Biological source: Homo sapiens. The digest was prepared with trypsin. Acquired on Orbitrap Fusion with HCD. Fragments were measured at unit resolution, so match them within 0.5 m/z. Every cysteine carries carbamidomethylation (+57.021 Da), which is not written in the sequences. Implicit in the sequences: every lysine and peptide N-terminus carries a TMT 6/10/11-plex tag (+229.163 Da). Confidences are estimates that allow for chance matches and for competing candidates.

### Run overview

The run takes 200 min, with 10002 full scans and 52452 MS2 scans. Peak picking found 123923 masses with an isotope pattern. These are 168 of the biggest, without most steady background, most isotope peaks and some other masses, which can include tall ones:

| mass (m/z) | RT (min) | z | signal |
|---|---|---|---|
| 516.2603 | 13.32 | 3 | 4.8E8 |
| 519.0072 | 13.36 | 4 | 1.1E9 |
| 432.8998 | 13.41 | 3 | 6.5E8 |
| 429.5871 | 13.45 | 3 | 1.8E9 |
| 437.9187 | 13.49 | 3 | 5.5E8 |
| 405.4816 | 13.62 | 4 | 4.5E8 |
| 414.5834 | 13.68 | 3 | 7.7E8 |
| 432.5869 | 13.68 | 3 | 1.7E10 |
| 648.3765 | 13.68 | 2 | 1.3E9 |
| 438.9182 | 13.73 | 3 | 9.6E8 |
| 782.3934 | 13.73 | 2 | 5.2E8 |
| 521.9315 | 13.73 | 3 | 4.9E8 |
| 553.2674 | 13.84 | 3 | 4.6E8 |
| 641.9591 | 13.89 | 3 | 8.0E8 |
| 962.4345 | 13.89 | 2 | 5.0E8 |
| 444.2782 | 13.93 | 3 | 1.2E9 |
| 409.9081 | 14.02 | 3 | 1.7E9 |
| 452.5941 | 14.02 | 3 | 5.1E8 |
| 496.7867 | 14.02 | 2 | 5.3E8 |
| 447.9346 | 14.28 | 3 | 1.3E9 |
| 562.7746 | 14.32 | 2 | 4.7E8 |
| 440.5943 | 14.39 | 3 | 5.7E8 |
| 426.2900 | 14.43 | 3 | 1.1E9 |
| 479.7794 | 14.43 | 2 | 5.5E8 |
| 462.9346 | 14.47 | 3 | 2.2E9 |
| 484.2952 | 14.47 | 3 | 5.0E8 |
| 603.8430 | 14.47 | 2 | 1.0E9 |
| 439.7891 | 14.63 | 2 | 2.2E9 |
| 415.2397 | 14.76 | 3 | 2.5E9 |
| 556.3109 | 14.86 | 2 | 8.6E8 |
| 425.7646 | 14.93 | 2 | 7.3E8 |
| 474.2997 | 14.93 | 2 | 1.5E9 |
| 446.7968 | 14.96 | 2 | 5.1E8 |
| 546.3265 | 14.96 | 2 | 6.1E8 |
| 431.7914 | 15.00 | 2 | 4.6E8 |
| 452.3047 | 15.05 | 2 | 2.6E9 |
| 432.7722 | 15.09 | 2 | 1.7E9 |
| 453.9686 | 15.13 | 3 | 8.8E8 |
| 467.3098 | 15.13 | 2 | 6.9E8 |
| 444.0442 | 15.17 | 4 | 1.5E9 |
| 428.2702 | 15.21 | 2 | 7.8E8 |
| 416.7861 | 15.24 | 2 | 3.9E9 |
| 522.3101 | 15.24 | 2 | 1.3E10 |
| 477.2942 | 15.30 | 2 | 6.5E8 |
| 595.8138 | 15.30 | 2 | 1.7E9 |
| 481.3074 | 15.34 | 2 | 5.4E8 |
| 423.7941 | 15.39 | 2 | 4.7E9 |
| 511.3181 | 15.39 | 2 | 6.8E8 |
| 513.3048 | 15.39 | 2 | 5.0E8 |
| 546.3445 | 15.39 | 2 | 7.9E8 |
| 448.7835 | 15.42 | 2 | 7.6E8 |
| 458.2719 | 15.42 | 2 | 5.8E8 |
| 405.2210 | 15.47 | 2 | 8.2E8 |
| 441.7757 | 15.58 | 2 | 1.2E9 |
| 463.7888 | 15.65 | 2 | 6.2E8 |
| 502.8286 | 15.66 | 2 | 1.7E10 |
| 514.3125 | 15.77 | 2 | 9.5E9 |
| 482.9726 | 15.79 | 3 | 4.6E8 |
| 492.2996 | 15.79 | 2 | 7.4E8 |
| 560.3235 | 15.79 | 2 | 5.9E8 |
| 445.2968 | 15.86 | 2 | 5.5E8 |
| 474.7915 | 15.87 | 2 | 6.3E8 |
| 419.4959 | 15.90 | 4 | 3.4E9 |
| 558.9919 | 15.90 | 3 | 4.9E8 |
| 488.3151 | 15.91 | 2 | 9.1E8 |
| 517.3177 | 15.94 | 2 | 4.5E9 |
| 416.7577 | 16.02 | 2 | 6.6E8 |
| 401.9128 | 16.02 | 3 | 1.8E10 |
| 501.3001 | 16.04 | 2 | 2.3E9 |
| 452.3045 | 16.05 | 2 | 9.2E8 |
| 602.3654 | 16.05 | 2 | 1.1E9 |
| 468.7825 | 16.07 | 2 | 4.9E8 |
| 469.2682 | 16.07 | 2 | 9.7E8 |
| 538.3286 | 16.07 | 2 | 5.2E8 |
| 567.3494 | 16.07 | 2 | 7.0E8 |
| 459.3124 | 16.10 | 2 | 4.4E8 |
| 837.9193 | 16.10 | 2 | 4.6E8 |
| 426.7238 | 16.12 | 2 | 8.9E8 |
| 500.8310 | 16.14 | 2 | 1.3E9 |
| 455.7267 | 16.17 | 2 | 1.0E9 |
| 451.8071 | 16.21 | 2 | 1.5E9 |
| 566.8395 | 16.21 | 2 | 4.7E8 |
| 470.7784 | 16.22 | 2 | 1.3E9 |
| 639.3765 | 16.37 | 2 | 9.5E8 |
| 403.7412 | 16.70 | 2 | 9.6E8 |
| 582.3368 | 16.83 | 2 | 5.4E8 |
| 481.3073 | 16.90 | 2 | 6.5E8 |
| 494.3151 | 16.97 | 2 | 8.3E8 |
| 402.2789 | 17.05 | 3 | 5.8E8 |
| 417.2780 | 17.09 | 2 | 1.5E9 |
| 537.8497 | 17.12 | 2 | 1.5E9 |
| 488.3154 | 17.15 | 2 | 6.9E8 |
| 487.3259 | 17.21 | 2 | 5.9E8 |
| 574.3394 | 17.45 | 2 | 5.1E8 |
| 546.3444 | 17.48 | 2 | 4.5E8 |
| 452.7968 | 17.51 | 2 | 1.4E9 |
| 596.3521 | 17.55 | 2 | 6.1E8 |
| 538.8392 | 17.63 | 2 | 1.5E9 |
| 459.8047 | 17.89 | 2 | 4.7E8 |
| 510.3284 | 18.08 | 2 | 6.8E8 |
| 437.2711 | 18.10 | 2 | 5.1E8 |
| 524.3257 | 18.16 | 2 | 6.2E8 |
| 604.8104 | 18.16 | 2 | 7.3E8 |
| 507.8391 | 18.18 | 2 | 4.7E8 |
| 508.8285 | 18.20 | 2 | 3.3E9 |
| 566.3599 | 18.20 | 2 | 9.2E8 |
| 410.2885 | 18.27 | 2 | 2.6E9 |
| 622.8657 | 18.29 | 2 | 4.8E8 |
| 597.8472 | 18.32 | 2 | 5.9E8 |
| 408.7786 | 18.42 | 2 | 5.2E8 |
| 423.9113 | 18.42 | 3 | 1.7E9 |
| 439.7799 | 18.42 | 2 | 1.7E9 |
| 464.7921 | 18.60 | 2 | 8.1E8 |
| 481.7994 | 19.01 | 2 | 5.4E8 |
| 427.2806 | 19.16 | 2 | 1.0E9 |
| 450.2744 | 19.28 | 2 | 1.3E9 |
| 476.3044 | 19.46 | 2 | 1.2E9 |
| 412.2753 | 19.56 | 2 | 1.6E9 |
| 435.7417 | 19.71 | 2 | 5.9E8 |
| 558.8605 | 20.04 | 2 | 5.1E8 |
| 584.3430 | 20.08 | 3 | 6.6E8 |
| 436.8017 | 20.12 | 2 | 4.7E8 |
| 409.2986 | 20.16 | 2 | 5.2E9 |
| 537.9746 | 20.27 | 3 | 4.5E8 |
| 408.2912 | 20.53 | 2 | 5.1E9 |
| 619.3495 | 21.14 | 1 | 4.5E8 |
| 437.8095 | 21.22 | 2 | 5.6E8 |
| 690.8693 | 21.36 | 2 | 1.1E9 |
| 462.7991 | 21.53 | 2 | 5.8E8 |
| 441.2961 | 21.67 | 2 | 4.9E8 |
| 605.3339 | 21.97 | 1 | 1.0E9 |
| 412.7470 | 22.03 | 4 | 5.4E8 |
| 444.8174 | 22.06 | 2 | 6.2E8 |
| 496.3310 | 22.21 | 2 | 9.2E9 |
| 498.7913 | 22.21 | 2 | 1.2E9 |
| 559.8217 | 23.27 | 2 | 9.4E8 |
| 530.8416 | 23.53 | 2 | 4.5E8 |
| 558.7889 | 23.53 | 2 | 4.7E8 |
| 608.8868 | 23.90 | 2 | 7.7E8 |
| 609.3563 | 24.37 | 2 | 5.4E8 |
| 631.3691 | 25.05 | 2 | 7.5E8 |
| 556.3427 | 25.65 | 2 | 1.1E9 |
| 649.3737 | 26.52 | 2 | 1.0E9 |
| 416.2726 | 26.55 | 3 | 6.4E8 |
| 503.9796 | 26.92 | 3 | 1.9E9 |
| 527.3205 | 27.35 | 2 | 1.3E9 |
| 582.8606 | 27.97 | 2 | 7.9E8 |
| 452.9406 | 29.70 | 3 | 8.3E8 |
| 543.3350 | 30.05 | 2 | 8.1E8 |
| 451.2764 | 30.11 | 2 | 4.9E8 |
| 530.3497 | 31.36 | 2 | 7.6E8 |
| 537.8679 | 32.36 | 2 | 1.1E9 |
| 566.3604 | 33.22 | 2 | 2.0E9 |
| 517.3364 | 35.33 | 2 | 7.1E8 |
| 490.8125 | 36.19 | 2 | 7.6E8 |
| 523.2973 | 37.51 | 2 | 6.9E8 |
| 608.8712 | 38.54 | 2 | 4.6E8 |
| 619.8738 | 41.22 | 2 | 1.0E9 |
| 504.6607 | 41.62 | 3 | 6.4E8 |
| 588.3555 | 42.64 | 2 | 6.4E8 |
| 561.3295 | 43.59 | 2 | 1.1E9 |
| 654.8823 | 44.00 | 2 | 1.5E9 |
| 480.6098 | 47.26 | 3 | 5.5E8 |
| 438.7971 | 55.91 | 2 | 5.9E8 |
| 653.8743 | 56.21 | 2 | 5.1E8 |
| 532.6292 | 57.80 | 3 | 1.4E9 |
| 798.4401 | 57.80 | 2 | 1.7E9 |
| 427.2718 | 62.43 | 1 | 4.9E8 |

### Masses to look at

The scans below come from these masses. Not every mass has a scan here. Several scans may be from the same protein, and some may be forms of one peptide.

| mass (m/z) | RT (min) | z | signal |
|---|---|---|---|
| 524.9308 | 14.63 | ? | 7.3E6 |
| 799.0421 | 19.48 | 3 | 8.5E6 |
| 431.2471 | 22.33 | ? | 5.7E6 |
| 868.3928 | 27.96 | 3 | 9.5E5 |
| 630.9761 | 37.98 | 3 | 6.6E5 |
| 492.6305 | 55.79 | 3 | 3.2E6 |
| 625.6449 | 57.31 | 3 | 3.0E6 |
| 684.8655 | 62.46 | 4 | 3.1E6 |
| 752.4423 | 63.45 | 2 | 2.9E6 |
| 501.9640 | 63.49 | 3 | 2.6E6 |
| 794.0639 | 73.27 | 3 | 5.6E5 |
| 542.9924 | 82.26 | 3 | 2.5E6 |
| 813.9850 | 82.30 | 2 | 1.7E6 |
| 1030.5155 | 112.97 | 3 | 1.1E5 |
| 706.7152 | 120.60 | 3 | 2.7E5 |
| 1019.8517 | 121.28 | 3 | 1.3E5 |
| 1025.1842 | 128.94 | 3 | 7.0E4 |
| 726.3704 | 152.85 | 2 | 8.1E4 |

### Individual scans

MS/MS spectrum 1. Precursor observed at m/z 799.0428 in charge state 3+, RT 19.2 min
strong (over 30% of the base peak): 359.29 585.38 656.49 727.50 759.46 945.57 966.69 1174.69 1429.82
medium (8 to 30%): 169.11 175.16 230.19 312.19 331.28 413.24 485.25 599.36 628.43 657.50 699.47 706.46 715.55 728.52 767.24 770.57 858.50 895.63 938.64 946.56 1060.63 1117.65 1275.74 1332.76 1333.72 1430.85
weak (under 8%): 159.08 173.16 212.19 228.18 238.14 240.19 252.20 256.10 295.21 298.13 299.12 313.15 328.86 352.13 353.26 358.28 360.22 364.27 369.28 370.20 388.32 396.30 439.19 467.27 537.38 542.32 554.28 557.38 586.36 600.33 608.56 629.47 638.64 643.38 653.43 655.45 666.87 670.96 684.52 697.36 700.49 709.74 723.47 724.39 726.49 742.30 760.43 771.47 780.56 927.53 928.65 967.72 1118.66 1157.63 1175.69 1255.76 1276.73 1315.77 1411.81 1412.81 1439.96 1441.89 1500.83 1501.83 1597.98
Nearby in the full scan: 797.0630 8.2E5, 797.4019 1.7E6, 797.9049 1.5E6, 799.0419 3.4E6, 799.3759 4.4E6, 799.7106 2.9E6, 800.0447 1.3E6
What each peak is:
m/z 175.16: y1 +R
m/z 312.19: y2 +H
m/z 413.24: y3 +T
m/z 542.32: y4 +E
m/z 599.36: y5 +G
m/z 759.46: y6 +C
m/z 858.50: y7 +V
m/z 945.57: y8 +S
m/z 1060.63: y9 +D
m/z 1117.65: y10 +G
m/z 1174.69: y11 +G
m/z 1275.74: y12 +T
m/z 1332.76: y13 +G
m/z 666.87: y13^2
m/z 1429.82: y14 +P
m/z 715.55: y14^2
m/z 1500.83: y15 +A
m/z 1597.98: y16 +P
m/z 359.29: b1 +E
m/z 585.38: b3 +PE
m/z 656.49: b4 +A
m/z 727.50: b5 +A
m/z 895.63: b7 +AP
m/z 966.69: b8 +A
m/z 396.30: y3-NH3
m/z 706.46: y14-H2O^2
m/z 780.56: b6-H2O
m/z 331.28: a1
m/z 628.43: a4
m/z 699.47: a5
m/z 770.57: a6
m/z 938.64: a8
m/z 360.22: b1 M+1
m/z 586.36: b3 M+1
m/z 600.33: y5 M+1
m/z 657.50: b4 M+1
m/z 728.52: b5 M+1
m/z 760.43: y6 M+1
m/z 946.56: y8 M+1
m/z 967.72: b8 M+1
m/z 1118.66: y10 M+1
m/z 1175.69: y11 M+1
m/z 1276.73: y12 M+1
m/z 1333.72: y13 M+1
m/z 1430.85: y14 M+1
m/z 1501.83: y15 M+1
Best match: EPEAAAPAPGTGGDSVCGETHR
Est. probability: 99%

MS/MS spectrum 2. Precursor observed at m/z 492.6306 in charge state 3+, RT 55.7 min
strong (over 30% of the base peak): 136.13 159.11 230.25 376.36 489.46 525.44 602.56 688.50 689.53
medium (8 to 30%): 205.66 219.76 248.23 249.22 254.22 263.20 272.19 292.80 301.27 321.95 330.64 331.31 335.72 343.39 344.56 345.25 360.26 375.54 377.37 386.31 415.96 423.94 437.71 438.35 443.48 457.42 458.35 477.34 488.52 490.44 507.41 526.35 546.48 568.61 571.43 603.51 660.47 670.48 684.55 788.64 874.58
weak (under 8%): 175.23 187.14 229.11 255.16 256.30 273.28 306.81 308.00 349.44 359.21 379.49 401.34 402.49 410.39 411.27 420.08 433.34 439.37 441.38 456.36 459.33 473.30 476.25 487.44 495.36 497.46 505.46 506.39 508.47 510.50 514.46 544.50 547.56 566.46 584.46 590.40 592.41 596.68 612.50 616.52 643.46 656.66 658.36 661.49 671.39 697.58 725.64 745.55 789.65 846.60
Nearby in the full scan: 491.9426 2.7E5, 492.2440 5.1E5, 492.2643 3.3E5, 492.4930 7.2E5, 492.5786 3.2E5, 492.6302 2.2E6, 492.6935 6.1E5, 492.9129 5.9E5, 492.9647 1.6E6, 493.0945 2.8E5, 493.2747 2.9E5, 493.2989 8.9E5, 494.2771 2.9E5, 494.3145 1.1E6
What each peak is:
m/z 376.36: y1 +K
m/z 489.46: y2 +L
m/z 602.56: y3 +L
m/z 788.64: y4 +W
m/z 301.27: b1 +A
m/z 438.35: b2 +H
m/z 219.76: b2^2
m/z 525.44: b3 +S
m/z 688.50: b4 +Y
m/z 874.58: b5 +W
m/z 507.41: b3-H2O
m/z 670.48: b4-H2O
m/z 410.39: a2
m/z 497.46: a3
m/z 136.13: imm(Y)
m/z 159.11: imm(W)
m/z 377.37: y1 M+1
m/z 439.37: b2 M+1
m/z 490.44: y2 M+1
m/z 508.47: b3-H2O M+1
m/z 526.35: b3 M+1
m/z 603.51: y3 M+1
m/z 671.39: b4-H2O M+1
m/z 789.65: y4 M+1
Best match: AHSYWLLK
Est. probability: 99%

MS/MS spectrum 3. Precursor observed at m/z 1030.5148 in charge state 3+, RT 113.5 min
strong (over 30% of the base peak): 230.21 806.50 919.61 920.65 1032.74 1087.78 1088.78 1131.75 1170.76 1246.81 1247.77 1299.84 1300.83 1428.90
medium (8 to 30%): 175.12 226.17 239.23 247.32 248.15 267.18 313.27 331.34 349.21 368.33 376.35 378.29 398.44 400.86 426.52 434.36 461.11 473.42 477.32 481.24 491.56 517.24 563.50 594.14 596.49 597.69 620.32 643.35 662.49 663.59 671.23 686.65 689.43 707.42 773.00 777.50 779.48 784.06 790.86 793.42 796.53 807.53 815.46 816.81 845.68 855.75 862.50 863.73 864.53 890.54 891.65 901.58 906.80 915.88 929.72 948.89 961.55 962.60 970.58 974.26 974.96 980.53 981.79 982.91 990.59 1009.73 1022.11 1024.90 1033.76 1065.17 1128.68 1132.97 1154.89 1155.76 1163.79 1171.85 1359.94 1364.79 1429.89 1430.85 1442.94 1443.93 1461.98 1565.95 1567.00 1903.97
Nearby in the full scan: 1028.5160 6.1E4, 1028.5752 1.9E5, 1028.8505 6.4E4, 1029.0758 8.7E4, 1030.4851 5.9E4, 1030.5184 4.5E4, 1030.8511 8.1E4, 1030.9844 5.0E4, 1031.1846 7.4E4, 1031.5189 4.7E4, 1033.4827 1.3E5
What each peak is:
m/z 175.12: y1 +R
m/z 434.36: y4 +ATS
m/z 563.50: y5 +E
m/z 662.49: y6 +V
m/z 862.50: y8 +SI
m/z 990.59: y9 +Q
m/z 1087.78: y10 +P
m/z 815.46: y14^2
m/z 620.32: b3 +W(diox)GD
m/z 707.42: b4 +S
m/z 806.50: b5 +V
m/z 919.61: b6 +L
m/z 1032.74: b7 +L
m/z 1131.75: b8 +V
m/z 1246.81: b9 +D
m/z 1359.94: b10 +L
m/z 689.43: b4-H2O
m/z 901.58: b6-H2O
m/z 1442.94: b11-H2O
m/z 477.32: a2
m/z 1024.90: precursor-H2O^3
m/z 807.53: b5 M+1
m/z 920.65: b6 M+1
m/z 1033.76: b7 M+1
m/z 1088.78: y10 M+1
m/z 1247.77: b9 M+1
Best match: W(diox)GDSVLLVDLTHEEM(ox)PQSIVEATSR
Est. probability: 75%

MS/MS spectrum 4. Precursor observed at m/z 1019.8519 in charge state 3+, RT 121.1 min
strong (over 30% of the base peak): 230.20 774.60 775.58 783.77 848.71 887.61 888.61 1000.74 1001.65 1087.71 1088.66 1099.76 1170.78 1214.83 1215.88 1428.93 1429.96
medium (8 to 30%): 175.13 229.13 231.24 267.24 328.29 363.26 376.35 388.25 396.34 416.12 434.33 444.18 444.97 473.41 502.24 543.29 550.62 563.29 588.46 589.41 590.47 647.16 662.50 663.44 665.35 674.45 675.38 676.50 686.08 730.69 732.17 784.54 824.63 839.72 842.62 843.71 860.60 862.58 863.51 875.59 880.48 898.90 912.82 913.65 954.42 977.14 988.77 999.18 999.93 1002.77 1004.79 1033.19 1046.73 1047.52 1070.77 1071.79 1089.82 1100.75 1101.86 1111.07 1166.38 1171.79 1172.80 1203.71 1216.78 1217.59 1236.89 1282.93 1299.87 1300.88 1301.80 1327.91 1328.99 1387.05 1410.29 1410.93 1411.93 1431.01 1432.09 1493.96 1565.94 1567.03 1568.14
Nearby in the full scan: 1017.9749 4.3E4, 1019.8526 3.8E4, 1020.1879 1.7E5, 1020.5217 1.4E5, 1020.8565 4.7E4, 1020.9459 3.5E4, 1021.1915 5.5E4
What each peak is:
m/z 175.13: y1 +R
m/z 363.26: y3 +TS
m/z 434.33: y4 +A
m/z 563.29: y5 +E
m/z 662.50: y6 +V
m/z 775.58: y7 +I
m/z 862.58: y8 +S
m/z 1087.71: y10 +PQ
m/z 473.41: b2 +WG
m/z 588.46: b3 +D
m/z 675.38: b4 +S
m/z 774.60: b5 +V
m/z 887.61: b6 +L
m/z 1000.74: b7 +L
m/z 1099.76: b8 +V
m/z 1214.83: b9 +D
m/z 1327.91: b10 +L
m/z 1428.93: b11 +T
m/z 1565.94: b12 +H
m/z 783.77: b12^2
m/z 912.82: b14^2 +EE
m/z 1410.93: b11-H2O
m/z 977.14: b15-H2O^2
m/z 1299.87: a10
m/z 676.50: b4 M+1
m/z 888.61: b6 M+1
m/z 1001.65: b7 M+1
m/z 1088.66: y10 M+1
m/z 1100.75: b8 M+1
m/z 1567.03: b12 M+1
Best match: WGDSVLLVDLTHEEM(ox)PQSIVEATSR
Est. probability: 99%

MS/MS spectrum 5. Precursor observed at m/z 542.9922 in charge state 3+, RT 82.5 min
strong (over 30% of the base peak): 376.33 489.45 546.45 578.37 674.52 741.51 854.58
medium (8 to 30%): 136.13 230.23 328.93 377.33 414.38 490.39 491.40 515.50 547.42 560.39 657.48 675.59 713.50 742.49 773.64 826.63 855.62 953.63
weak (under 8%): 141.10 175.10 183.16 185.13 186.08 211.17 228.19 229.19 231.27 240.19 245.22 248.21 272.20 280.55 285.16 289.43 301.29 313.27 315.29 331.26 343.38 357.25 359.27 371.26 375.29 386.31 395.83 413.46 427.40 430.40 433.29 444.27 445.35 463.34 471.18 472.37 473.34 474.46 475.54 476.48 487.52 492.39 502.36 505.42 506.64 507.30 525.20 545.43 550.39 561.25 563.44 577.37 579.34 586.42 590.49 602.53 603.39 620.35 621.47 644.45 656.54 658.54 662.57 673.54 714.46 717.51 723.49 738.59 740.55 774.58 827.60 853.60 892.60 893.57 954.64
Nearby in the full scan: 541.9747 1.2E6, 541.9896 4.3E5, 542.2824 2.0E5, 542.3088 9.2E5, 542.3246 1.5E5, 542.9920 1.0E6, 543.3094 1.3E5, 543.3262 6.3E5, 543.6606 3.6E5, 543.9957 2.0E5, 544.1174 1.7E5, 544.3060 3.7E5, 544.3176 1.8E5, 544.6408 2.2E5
What each peak is:
m/z 376.33: y1 +K
m/z 489.45: y2 +L
m/z 546.45: y3 +G
m/z 674.52: y4 +Q
m/z 773.64: y5 +V
m/z 491.40: b3 +FGG
m/z 578.37: b4 +S
m/z 741.51: b5 +Y
m/z 854.58: b6 +I
m/z 953.63: b7 +V
m/z 657.48: y4-NH3
m/z 463.34: a3
m/z 713.50: a5
m/z 136.13: imm(Y)
m/z 490.39: y2 M+1
m/z 547.42: y3 M+1
m/z 579.34: b4 M+1
m/z 658.54: y4-NH3 M+1
m/z 675.59: y4 M+1
m/z 742.49: b5 M+1
m/z 774.58: y5 M+1
m/z 855.62: b6 M+1
m/z 954.64: b7 M+1
Best match: FGGSYIVQGLK
Est. probability: 99%

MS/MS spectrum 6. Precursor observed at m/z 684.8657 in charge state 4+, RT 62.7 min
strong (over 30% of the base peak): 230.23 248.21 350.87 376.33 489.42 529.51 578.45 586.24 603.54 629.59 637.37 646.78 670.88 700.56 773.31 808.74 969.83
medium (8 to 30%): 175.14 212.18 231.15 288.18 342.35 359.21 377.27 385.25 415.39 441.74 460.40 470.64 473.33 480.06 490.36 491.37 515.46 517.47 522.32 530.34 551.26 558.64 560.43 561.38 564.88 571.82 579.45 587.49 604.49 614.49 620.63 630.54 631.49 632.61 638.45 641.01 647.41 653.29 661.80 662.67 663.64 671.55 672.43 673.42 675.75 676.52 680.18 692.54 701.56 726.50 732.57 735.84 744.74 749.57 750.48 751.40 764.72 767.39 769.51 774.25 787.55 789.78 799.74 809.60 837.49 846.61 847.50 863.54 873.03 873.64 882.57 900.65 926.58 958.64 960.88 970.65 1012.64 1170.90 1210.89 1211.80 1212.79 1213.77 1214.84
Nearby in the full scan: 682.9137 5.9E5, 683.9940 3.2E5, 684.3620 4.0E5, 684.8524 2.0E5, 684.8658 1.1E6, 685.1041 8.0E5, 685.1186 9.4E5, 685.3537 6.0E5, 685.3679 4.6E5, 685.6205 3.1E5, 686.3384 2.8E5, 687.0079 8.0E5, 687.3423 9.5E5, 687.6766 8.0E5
What each peak is:
m/z 376.33: y1 +K
m/z 491.37: y2 +D
m/z 578.45: y3 +S
m/z 692.54: y4 +N
m/z 749.57: y5 +G
m/z 863.54: y6 +N
m/z 700.56: b2 +KL
m/z 350.87: b2^2
m/z 415.39: b3^2 +E
m/z 958.64: b4 +E
m/z 480.06: b4^2
m/z 529.51: b5^2 +V
m/z 1170.90: b6 +L
m/z 586.24: b6^2
m/z 629.59: b7^2 +S
m/z 680.18: b8^2 +T
m/z 744.74: b9^2 +E
m/z 773.31: b10^2 +G
m/z 808.74: b11^2 +A
m/z 873.03: b12^2 +E
m/z 473.33: y2-H2O
m/z 377.27: y1 M+1
m/z 579.45: y3 M+1
m/z 701.56: b2 M+1
Best match: KLEEVLSTEGAEENGNSDK
Est. probability: 99%

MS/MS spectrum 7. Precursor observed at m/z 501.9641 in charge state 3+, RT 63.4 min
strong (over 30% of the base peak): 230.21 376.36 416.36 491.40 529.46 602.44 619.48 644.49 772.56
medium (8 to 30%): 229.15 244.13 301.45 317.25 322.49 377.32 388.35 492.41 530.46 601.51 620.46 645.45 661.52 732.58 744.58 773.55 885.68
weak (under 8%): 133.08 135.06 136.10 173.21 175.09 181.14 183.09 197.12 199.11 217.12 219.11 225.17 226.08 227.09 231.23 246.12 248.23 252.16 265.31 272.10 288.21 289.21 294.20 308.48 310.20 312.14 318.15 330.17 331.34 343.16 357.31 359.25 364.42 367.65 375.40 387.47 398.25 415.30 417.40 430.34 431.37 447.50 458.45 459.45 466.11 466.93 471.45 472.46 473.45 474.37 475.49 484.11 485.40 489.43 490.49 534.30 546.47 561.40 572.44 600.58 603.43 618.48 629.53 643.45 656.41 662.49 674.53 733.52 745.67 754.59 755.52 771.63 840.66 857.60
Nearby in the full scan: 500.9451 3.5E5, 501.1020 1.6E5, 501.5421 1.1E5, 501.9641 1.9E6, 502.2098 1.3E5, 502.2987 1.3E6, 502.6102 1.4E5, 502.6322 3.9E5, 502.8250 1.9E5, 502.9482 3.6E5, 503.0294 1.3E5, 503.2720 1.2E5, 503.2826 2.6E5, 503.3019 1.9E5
What each peak is:
m/z 376.36: y1 +K
m/z 491.40: y2 +D
m/z 619.48: y3 +Q
m/z 732.58: y4 +L
m/z 317.25: b1 +S
m/z 416.36: b2 +V
m/z 529.46: b3 +L
m/z 644.49: b4 +D
m/z 772.56: b5 +Q
m/z 885.68: b6 +L
m/z 601.51: y3-H2O
m/z 602.44: y3-NH3
m/z 388.35: a2
m/z 744.58: a5
m/z 377.32: y1 M+1
m/z 417.40: b2 M+1
m/z 492.41: y2 M+1
m/z 530.46: b3 M+1
m/z 603.43: y3-NH3 M+1
m/z 620.46: y3 M+1
m/z 645.45: b4 M+1
m/z 733.52: y4 M+1
m/z 773.55: b5 M+1
Best match: SVLDQLQDK
Est. probability: 99%

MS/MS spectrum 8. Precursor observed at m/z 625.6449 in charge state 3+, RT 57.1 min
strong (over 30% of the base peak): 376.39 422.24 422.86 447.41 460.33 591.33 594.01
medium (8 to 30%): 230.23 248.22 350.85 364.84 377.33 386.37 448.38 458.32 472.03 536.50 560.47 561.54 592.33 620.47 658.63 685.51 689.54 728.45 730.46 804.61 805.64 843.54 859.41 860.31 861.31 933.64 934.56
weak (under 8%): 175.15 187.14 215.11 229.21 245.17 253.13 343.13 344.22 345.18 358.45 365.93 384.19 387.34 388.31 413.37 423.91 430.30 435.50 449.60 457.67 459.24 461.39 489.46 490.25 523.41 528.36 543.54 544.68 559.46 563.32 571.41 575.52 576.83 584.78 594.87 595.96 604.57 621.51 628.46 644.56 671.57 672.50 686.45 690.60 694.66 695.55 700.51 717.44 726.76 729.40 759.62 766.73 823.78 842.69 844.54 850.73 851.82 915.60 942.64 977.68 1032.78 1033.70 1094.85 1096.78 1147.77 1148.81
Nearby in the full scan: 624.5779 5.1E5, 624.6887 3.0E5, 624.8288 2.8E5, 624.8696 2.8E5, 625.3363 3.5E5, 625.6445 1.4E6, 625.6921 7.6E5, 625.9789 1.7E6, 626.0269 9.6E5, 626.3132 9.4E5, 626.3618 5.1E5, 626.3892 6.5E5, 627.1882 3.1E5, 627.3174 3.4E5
What each peak is:
m/z 376.39: y1 +K
m/z 447.41: y2 +A
m/z 560.47: y3 +L
m/z 689.54: y4 +E
m/z 804.61: y5 +D
m/z 933.64: y6 +E
m/z 1032.78: y7 +V
m/z 1147.77: y8 +D
m/z 460.33: b2 +DD
m/z 591.33: b3 +M
m/z 728.45: b4 +H
m/z 364.84: b4^2
m/z 843.54: b5 +D
m/z 422.24: b5^2
m/z 942.64: b6 +V
m/z 472.03: b6^2
m/z 536.50: b7^2 +E
m/z 594.01: b8^2 +D
m/z 658.63: b9^2 +E
m/z 671.57: y4-H2O
m/z 458.32: y6-H2O^2
m/z 563.32: a3
m/z 377.33: y1 M+1
m/z 448.38: y2 M+1
m/z 461.39: b2 M+1
m/z 561.54: y3 M+1
m/z 592.33: b3 M+1
m/z 690.60: y4 M+1
m/z 729.40: b4 M+1
m/z 805.64: y5 M+1
m/z 844.54: b5 M+1
m/z 934.56: y6 M+1
m/z 1033.70: y7 M+1
Best match: DDMHDVEDELAK
Est. probability: 99%

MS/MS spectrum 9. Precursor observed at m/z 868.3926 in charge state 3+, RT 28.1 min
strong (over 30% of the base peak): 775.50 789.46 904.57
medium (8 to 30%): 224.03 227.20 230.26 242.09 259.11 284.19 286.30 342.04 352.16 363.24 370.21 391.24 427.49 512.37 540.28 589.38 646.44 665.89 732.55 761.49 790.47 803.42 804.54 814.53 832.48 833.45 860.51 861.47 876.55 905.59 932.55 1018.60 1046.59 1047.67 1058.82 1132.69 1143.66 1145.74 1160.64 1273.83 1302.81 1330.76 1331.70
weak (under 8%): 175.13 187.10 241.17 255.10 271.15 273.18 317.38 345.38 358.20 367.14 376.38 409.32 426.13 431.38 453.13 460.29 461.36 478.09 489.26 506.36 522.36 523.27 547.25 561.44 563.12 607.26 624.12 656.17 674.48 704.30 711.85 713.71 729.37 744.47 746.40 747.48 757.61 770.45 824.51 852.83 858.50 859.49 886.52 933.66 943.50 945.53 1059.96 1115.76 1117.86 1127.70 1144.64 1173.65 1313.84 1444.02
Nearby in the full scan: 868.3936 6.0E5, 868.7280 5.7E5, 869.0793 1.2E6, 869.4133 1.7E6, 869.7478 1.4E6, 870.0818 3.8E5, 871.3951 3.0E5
What each peak is:
m/z 391.24: y3 +S(fo)TR
m/z 506.36: y4 +D
m/z 732.55: y6 +PE
m/z 789.46: y7 +G
m/z 860.51: y8 +A
m/z 1046.59: y10 +GE
m/z 1160.64: y11 +N
m/z 1058.82: y21^2
m/z 1115.76: y23^2 +GG
m/z 317.38: b1 +S
m/z 431.38: b3 +GG
m/z 589.38: b5 +GT
m/z 646.44: b6 +G
m/z 775.50: b7 +E
m/z 904.57: b8 +E
m/z 1145.74: b11 +PGS
m/z 886.52: b8-H2O
m/z 1127.70: b11-H2O
m/z 561.44: a5
m/z 876.55: a8
m/z 665.89: y13^2 or b13^2
m/z 1273.83: b12 or y12
m/z 1330.76: y13 or b13
m/z 790.47: y7 M+1
m/z 861.47: y8 M+1
m/z 905.59: b8 M+1
m/z 1047.67: y10 M+1
Best match: SGGGTGEEPGSQGLNGEAGPEDS(fo)TR
Est. probability: 20%
Lower-ranked matches: SGGGTGEEPGS(fo)QGLNGEAGPEDSTR, 20%
The peaks do not settle the modification site.

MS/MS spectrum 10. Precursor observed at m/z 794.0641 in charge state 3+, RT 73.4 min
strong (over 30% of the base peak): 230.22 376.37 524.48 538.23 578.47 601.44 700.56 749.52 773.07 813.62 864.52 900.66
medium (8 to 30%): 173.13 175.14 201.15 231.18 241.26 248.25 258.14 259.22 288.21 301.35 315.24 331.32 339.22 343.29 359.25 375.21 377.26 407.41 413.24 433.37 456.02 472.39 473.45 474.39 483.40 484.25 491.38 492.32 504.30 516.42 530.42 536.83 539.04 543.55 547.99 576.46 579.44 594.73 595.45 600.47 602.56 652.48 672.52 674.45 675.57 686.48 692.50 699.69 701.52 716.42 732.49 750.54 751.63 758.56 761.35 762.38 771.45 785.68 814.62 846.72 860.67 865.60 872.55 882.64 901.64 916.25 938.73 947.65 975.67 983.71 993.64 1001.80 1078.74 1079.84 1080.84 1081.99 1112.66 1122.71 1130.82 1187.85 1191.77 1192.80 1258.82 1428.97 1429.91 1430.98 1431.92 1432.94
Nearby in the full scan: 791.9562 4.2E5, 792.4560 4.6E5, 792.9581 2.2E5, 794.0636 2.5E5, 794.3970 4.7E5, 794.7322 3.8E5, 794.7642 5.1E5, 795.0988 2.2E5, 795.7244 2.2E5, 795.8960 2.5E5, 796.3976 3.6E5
Relative to scan 6, this peptide measures about 356.26 Da lighter. Recurring here: that scan's y1, y2, y3, y4 and y5. Moved by the same mass, divided by the ion's charge: that scan's b10^2 to 594.73 (b9^2 here).
What each peak is:
m/z 376.37: y1 +K
m/z 491.38: y2 +D
m/z 578.47: y3 +S
m/z 692.50: y4 +N
m/z 749.52: y5 +G
m/z 864.52: y6 +N(deam)
m/z 993.64: y7 +E
m/z 1122.71: y8 +E
m/z 343.29: b1 +L
m/z 472.39: b2 +E
m/z 601.44: b3 +E
m/z 700.56: b4 +V
m/z 813.62: b5 +L
m/z 900.66: b6 +S
m/z 1130.82: b8 +TE
m/z 1187.85: b9 +G
m/z 594.73: b9^2
m/z 1258.82: b10 +A
m/z 473.45: y2-H2O
m/z 674.45: y4-H2O
m/z 882.64: b6-H2O
m/z 983.71: b7-H2O
m/z 672.52: a4
m/z 377.26: y1 M+1
m/z 579.44: y3 M+1
m/z 602.56: b3 M+1
m/z 701.52: b4 M+1
m/z 750.54: y5 M+1
m/z 814.62: b5 M+1
m/z 865.60: y6 M+1
m/z 901.64: b6 M+1
Best match: LEEVLSTEGAEEN(deam)GNSDK
Est. probability: 99%

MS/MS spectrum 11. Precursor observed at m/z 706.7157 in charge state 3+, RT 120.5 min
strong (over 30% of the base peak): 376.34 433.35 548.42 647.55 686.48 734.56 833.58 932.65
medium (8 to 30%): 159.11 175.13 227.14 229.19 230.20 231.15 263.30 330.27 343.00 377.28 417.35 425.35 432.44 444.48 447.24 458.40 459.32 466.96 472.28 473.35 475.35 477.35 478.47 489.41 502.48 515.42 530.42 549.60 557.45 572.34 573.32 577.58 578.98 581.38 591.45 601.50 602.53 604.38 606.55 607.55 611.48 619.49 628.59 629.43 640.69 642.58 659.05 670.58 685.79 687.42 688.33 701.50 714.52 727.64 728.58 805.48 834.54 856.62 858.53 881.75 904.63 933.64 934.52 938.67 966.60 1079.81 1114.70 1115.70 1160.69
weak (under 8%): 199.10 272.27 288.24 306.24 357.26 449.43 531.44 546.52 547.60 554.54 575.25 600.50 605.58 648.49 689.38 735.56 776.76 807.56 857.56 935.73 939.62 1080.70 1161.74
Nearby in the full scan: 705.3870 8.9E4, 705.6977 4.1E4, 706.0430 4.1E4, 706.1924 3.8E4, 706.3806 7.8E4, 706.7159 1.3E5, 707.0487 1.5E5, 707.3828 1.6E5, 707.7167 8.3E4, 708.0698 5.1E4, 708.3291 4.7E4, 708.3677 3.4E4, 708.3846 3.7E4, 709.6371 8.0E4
What each peak is:
m/z 376.34: y1 +K
m/z 433.35: y2 +G
m/z 548.42: y3 +N(deam)
m/z 647.55: y4 +V
m/z 734.56: y5 +S
m/z 881.75: y6 +F
m/z 938.67: y7 +G
m/z 459.32: b3 +GGD
m/z 572.34: b4 +I
m/z 686.48: b5 +N
m/z 833.58: b6 +F
m/z 932.65: b7 +V
m/z 619.49: b10^2 +FTG
m/z 530.42: y3-H2O
m/z 554.54: b4-H2O
m/z 727.64: b12-H2O^2
m/z 904.63: a7
m/z 377.28: y1 M+1
m/z 549.60: y3 M+1
m/z 648.49: y4 M+1
m/z 687.42: b5 M+1
m/z 735.56: y5 M+1
m/z 834.54: b6 M+1
m/z 933.64: b7 M+1
m/z 939.62: y7 M+1
Best match: GGDINFVFTGFSVN(deam)GK
Est. probability: 99%

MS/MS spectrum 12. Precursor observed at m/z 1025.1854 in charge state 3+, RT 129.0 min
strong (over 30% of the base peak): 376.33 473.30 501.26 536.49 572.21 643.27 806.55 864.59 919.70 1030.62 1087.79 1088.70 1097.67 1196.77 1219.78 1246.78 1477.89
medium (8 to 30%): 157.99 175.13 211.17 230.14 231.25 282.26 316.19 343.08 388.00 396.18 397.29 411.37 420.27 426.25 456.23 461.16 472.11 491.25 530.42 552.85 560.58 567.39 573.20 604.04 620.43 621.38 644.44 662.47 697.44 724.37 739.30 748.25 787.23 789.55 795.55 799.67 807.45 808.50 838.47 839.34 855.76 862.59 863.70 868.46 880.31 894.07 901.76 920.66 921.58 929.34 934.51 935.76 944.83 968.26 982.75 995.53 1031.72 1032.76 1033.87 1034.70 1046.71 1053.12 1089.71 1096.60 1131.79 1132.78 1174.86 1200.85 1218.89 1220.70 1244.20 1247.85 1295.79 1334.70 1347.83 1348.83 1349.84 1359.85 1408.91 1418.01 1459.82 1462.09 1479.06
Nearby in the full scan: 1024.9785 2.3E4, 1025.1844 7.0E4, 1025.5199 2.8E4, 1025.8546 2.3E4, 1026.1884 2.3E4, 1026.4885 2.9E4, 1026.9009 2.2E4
Compared with scan 4, this peptide measures about 16.00 Da heavier. Recurring here: scan 4's y1, y6, y8 and y10.
What each peak is:
m/z 175.13: y1 +R
m/z 282.26: y5^2
m/z 662.47: y6 +V
m/z 862.59: y8 +SI
m/z 1087.79: y10 +PQ
m/z 1347.83: y12 +EM
m/z 739.30: y13^2 +E
m/z 620.43: b3 +W(diox)GD
m/z 806.55: b5 +SV
m/z 1131.79: b8 +LLV
m/z 1246.78: b9 +D
m/z 1359.85: b10 +L
m/z 799.67: b12^2 +TH
m/z 1459.82: y13-NH3
m/z 1097.67: b17-H2O^2
m/z 919.70: b6 or b14-H2O^2
m/z 1218.89: y11 or y22-H2O^2
m/z 863.70: y8 M+1
m/z 1247.85: b9 M+1
Best match: W(diox)GDSVLLVDLTHEEMPQSIVEATSR
Est. probability: 60%

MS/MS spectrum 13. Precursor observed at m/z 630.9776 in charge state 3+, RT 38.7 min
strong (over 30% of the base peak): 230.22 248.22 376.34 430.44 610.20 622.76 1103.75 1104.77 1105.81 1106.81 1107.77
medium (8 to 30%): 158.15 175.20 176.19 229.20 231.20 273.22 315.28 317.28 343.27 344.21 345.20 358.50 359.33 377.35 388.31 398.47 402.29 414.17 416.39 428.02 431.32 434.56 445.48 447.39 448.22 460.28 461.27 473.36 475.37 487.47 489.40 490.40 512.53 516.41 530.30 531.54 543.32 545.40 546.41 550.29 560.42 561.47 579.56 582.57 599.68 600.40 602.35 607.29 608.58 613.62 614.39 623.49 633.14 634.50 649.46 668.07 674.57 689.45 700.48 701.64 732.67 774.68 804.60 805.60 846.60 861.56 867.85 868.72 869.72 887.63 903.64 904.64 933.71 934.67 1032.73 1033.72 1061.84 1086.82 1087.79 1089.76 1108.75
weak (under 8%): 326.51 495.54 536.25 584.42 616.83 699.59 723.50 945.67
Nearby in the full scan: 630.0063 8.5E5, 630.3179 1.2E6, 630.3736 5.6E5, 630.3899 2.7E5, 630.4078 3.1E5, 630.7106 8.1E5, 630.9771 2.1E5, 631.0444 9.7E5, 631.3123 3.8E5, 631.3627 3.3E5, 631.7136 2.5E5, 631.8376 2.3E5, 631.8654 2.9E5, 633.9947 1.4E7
Compared with scan 8, this peptide measures about 16.00 Da heavier. Recurring here: that scan's b2, y1, y2, y3, y4, y5, y6 and y7. Moved by the same mass, divided by the ion's charge: that scan's b3 to 607.29, b5^2 to 430.44.
What each peak is:
m/z 376.34: y1 +K
m/z 447.39: y2 +A
m/z 560.42: y3 +L
m/z 689.45: y4 +E
m/z 804.60: y5 +D
m/z 933.71: y6 +E
m/z 1032.73: y7 +V
m/z 345.20: b1 +D
m/z 460.28: b2 +D
m/z 607.29: b3 +M(ox)
m/z 430.44: b5^2 +HD
m/z 317.28: a1
m/z 377.35: y1 M+1
m/z 1033.72: y7 M+1
Best match: DDM(ox)HDVEDELAK
Est. probability: 90%

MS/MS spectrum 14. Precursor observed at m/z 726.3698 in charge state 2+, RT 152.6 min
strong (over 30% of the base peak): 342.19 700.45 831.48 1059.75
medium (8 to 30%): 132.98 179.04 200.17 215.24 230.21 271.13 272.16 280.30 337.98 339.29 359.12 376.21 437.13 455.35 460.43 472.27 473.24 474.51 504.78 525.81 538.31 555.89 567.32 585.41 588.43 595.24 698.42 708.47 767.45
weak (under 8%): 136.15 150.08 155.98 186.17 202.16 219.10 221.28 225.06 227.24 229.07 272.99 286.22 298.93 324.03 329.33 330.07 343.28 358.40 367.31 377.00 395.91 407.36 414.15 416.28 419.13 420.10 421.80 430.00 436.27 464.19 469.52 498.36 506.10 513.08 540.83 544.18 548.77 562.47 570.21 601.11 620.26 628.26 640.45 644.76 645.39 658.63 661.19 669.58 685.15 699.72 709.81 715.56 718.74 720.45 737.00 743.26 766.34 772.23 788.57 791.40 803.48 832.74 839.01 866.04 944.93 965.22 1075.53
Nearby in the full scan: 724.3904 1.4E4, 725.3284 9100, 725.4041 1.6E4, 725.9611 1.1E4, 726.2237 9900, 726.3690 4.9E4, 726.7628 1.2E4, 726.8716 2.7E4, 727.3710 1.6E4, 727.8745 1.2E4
What each peak is:
m/z 179.04: y1 +C
m/z 280.30: y2 +T
m/z 359.12: b1 +E
m/z 472.27: b2 +L
m/z 585.41: b3 +L
m/z 700.45: b4 +D
m/z 831.48: b5 +M
m/z 1059.75: b7 +LD
m/z 376.21: y3-NH3
m/z 1075.53: y9-H2O
m/z 455.35: b2-NH3
m/z 567.32: b3-H2O
m/z 803.48: a5
Best match: ELLDMLDLTC
Est. probability: 99%

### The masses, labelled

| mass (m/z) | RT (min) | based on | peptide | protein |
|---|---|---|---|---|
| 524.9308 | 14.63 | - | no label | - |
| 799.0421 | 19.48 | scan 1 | EPEAAAPAPGTGGDSVCGETHR | GOLGA2 |
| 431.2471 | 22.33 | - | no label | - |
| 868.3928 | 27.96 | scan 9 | SGGGTGEEPGSQGLNGEAGPEDS(fo)TR (only a guess) | PPM1G, if the peptide is right |
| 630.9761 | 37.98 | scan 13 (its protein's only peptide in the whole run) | DDM(ox)HDVEDELAK | ADD3 (rests on one peptide) |
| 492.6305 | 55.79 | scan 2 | AHSYWLLK | BRD1 |
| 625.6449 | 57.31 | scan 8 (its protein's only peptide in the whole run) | DDMHDVEDELAK | ADD3 (rests on one peptide) |
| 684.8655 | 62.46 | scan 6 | KLEEVLSTEGAEENGNSDK | PPM1G |
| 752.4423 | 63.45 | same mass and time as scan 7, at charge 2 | SVLDQLQDK | BRD1 |
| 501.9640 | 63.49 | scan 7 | SVLDQLQDK | BRD1 |
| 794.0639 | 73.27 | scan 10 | LEEVLSTEGAEEN(deam)GNSDK | PPM1G |
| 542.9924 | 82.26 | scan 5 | FGGSYIVQGLK | TIMELESS |
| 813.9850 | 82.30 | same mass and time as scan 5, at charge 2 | FGGSYIVQGLK | TIMELESS |
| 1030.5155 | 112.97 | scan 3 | W(diox)GDSVLLVDLTHEEM(ox)PQSIVEATSR (uncertain) | MRPL4, if the peptide is right |
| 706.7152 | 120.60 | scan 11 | GGDINFVFTGFSVN(deam)GK | NOMO1 (or a close relative) |
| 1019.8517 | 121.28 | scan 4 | WGDSVLLVDLTHEEM(ox)PQSIVEATSR | MRPL4 |
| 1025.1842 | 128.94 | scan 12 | W(diox)GDSVLLVDLTHEEMPQSIVEATSR (uncertain) | MRPL4, if the peptide is right |
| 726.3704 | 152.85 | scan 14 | ELLDMLDLTC | BRD1 |

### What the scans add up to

- Scans 2, 7 and 14: 3 peptides of Bromodomain-containing protein 1 (BRD1, O95696). These scans cover residues 476-483, 573-581 and 720-729 of its 1058 residues.
- Scans 6 and 10: 2 peptides of Protein phosphatase 1G (PPM1G, O15355). These scans cover residues 521-539 of its 546 residues. Scan 9 may belong here too.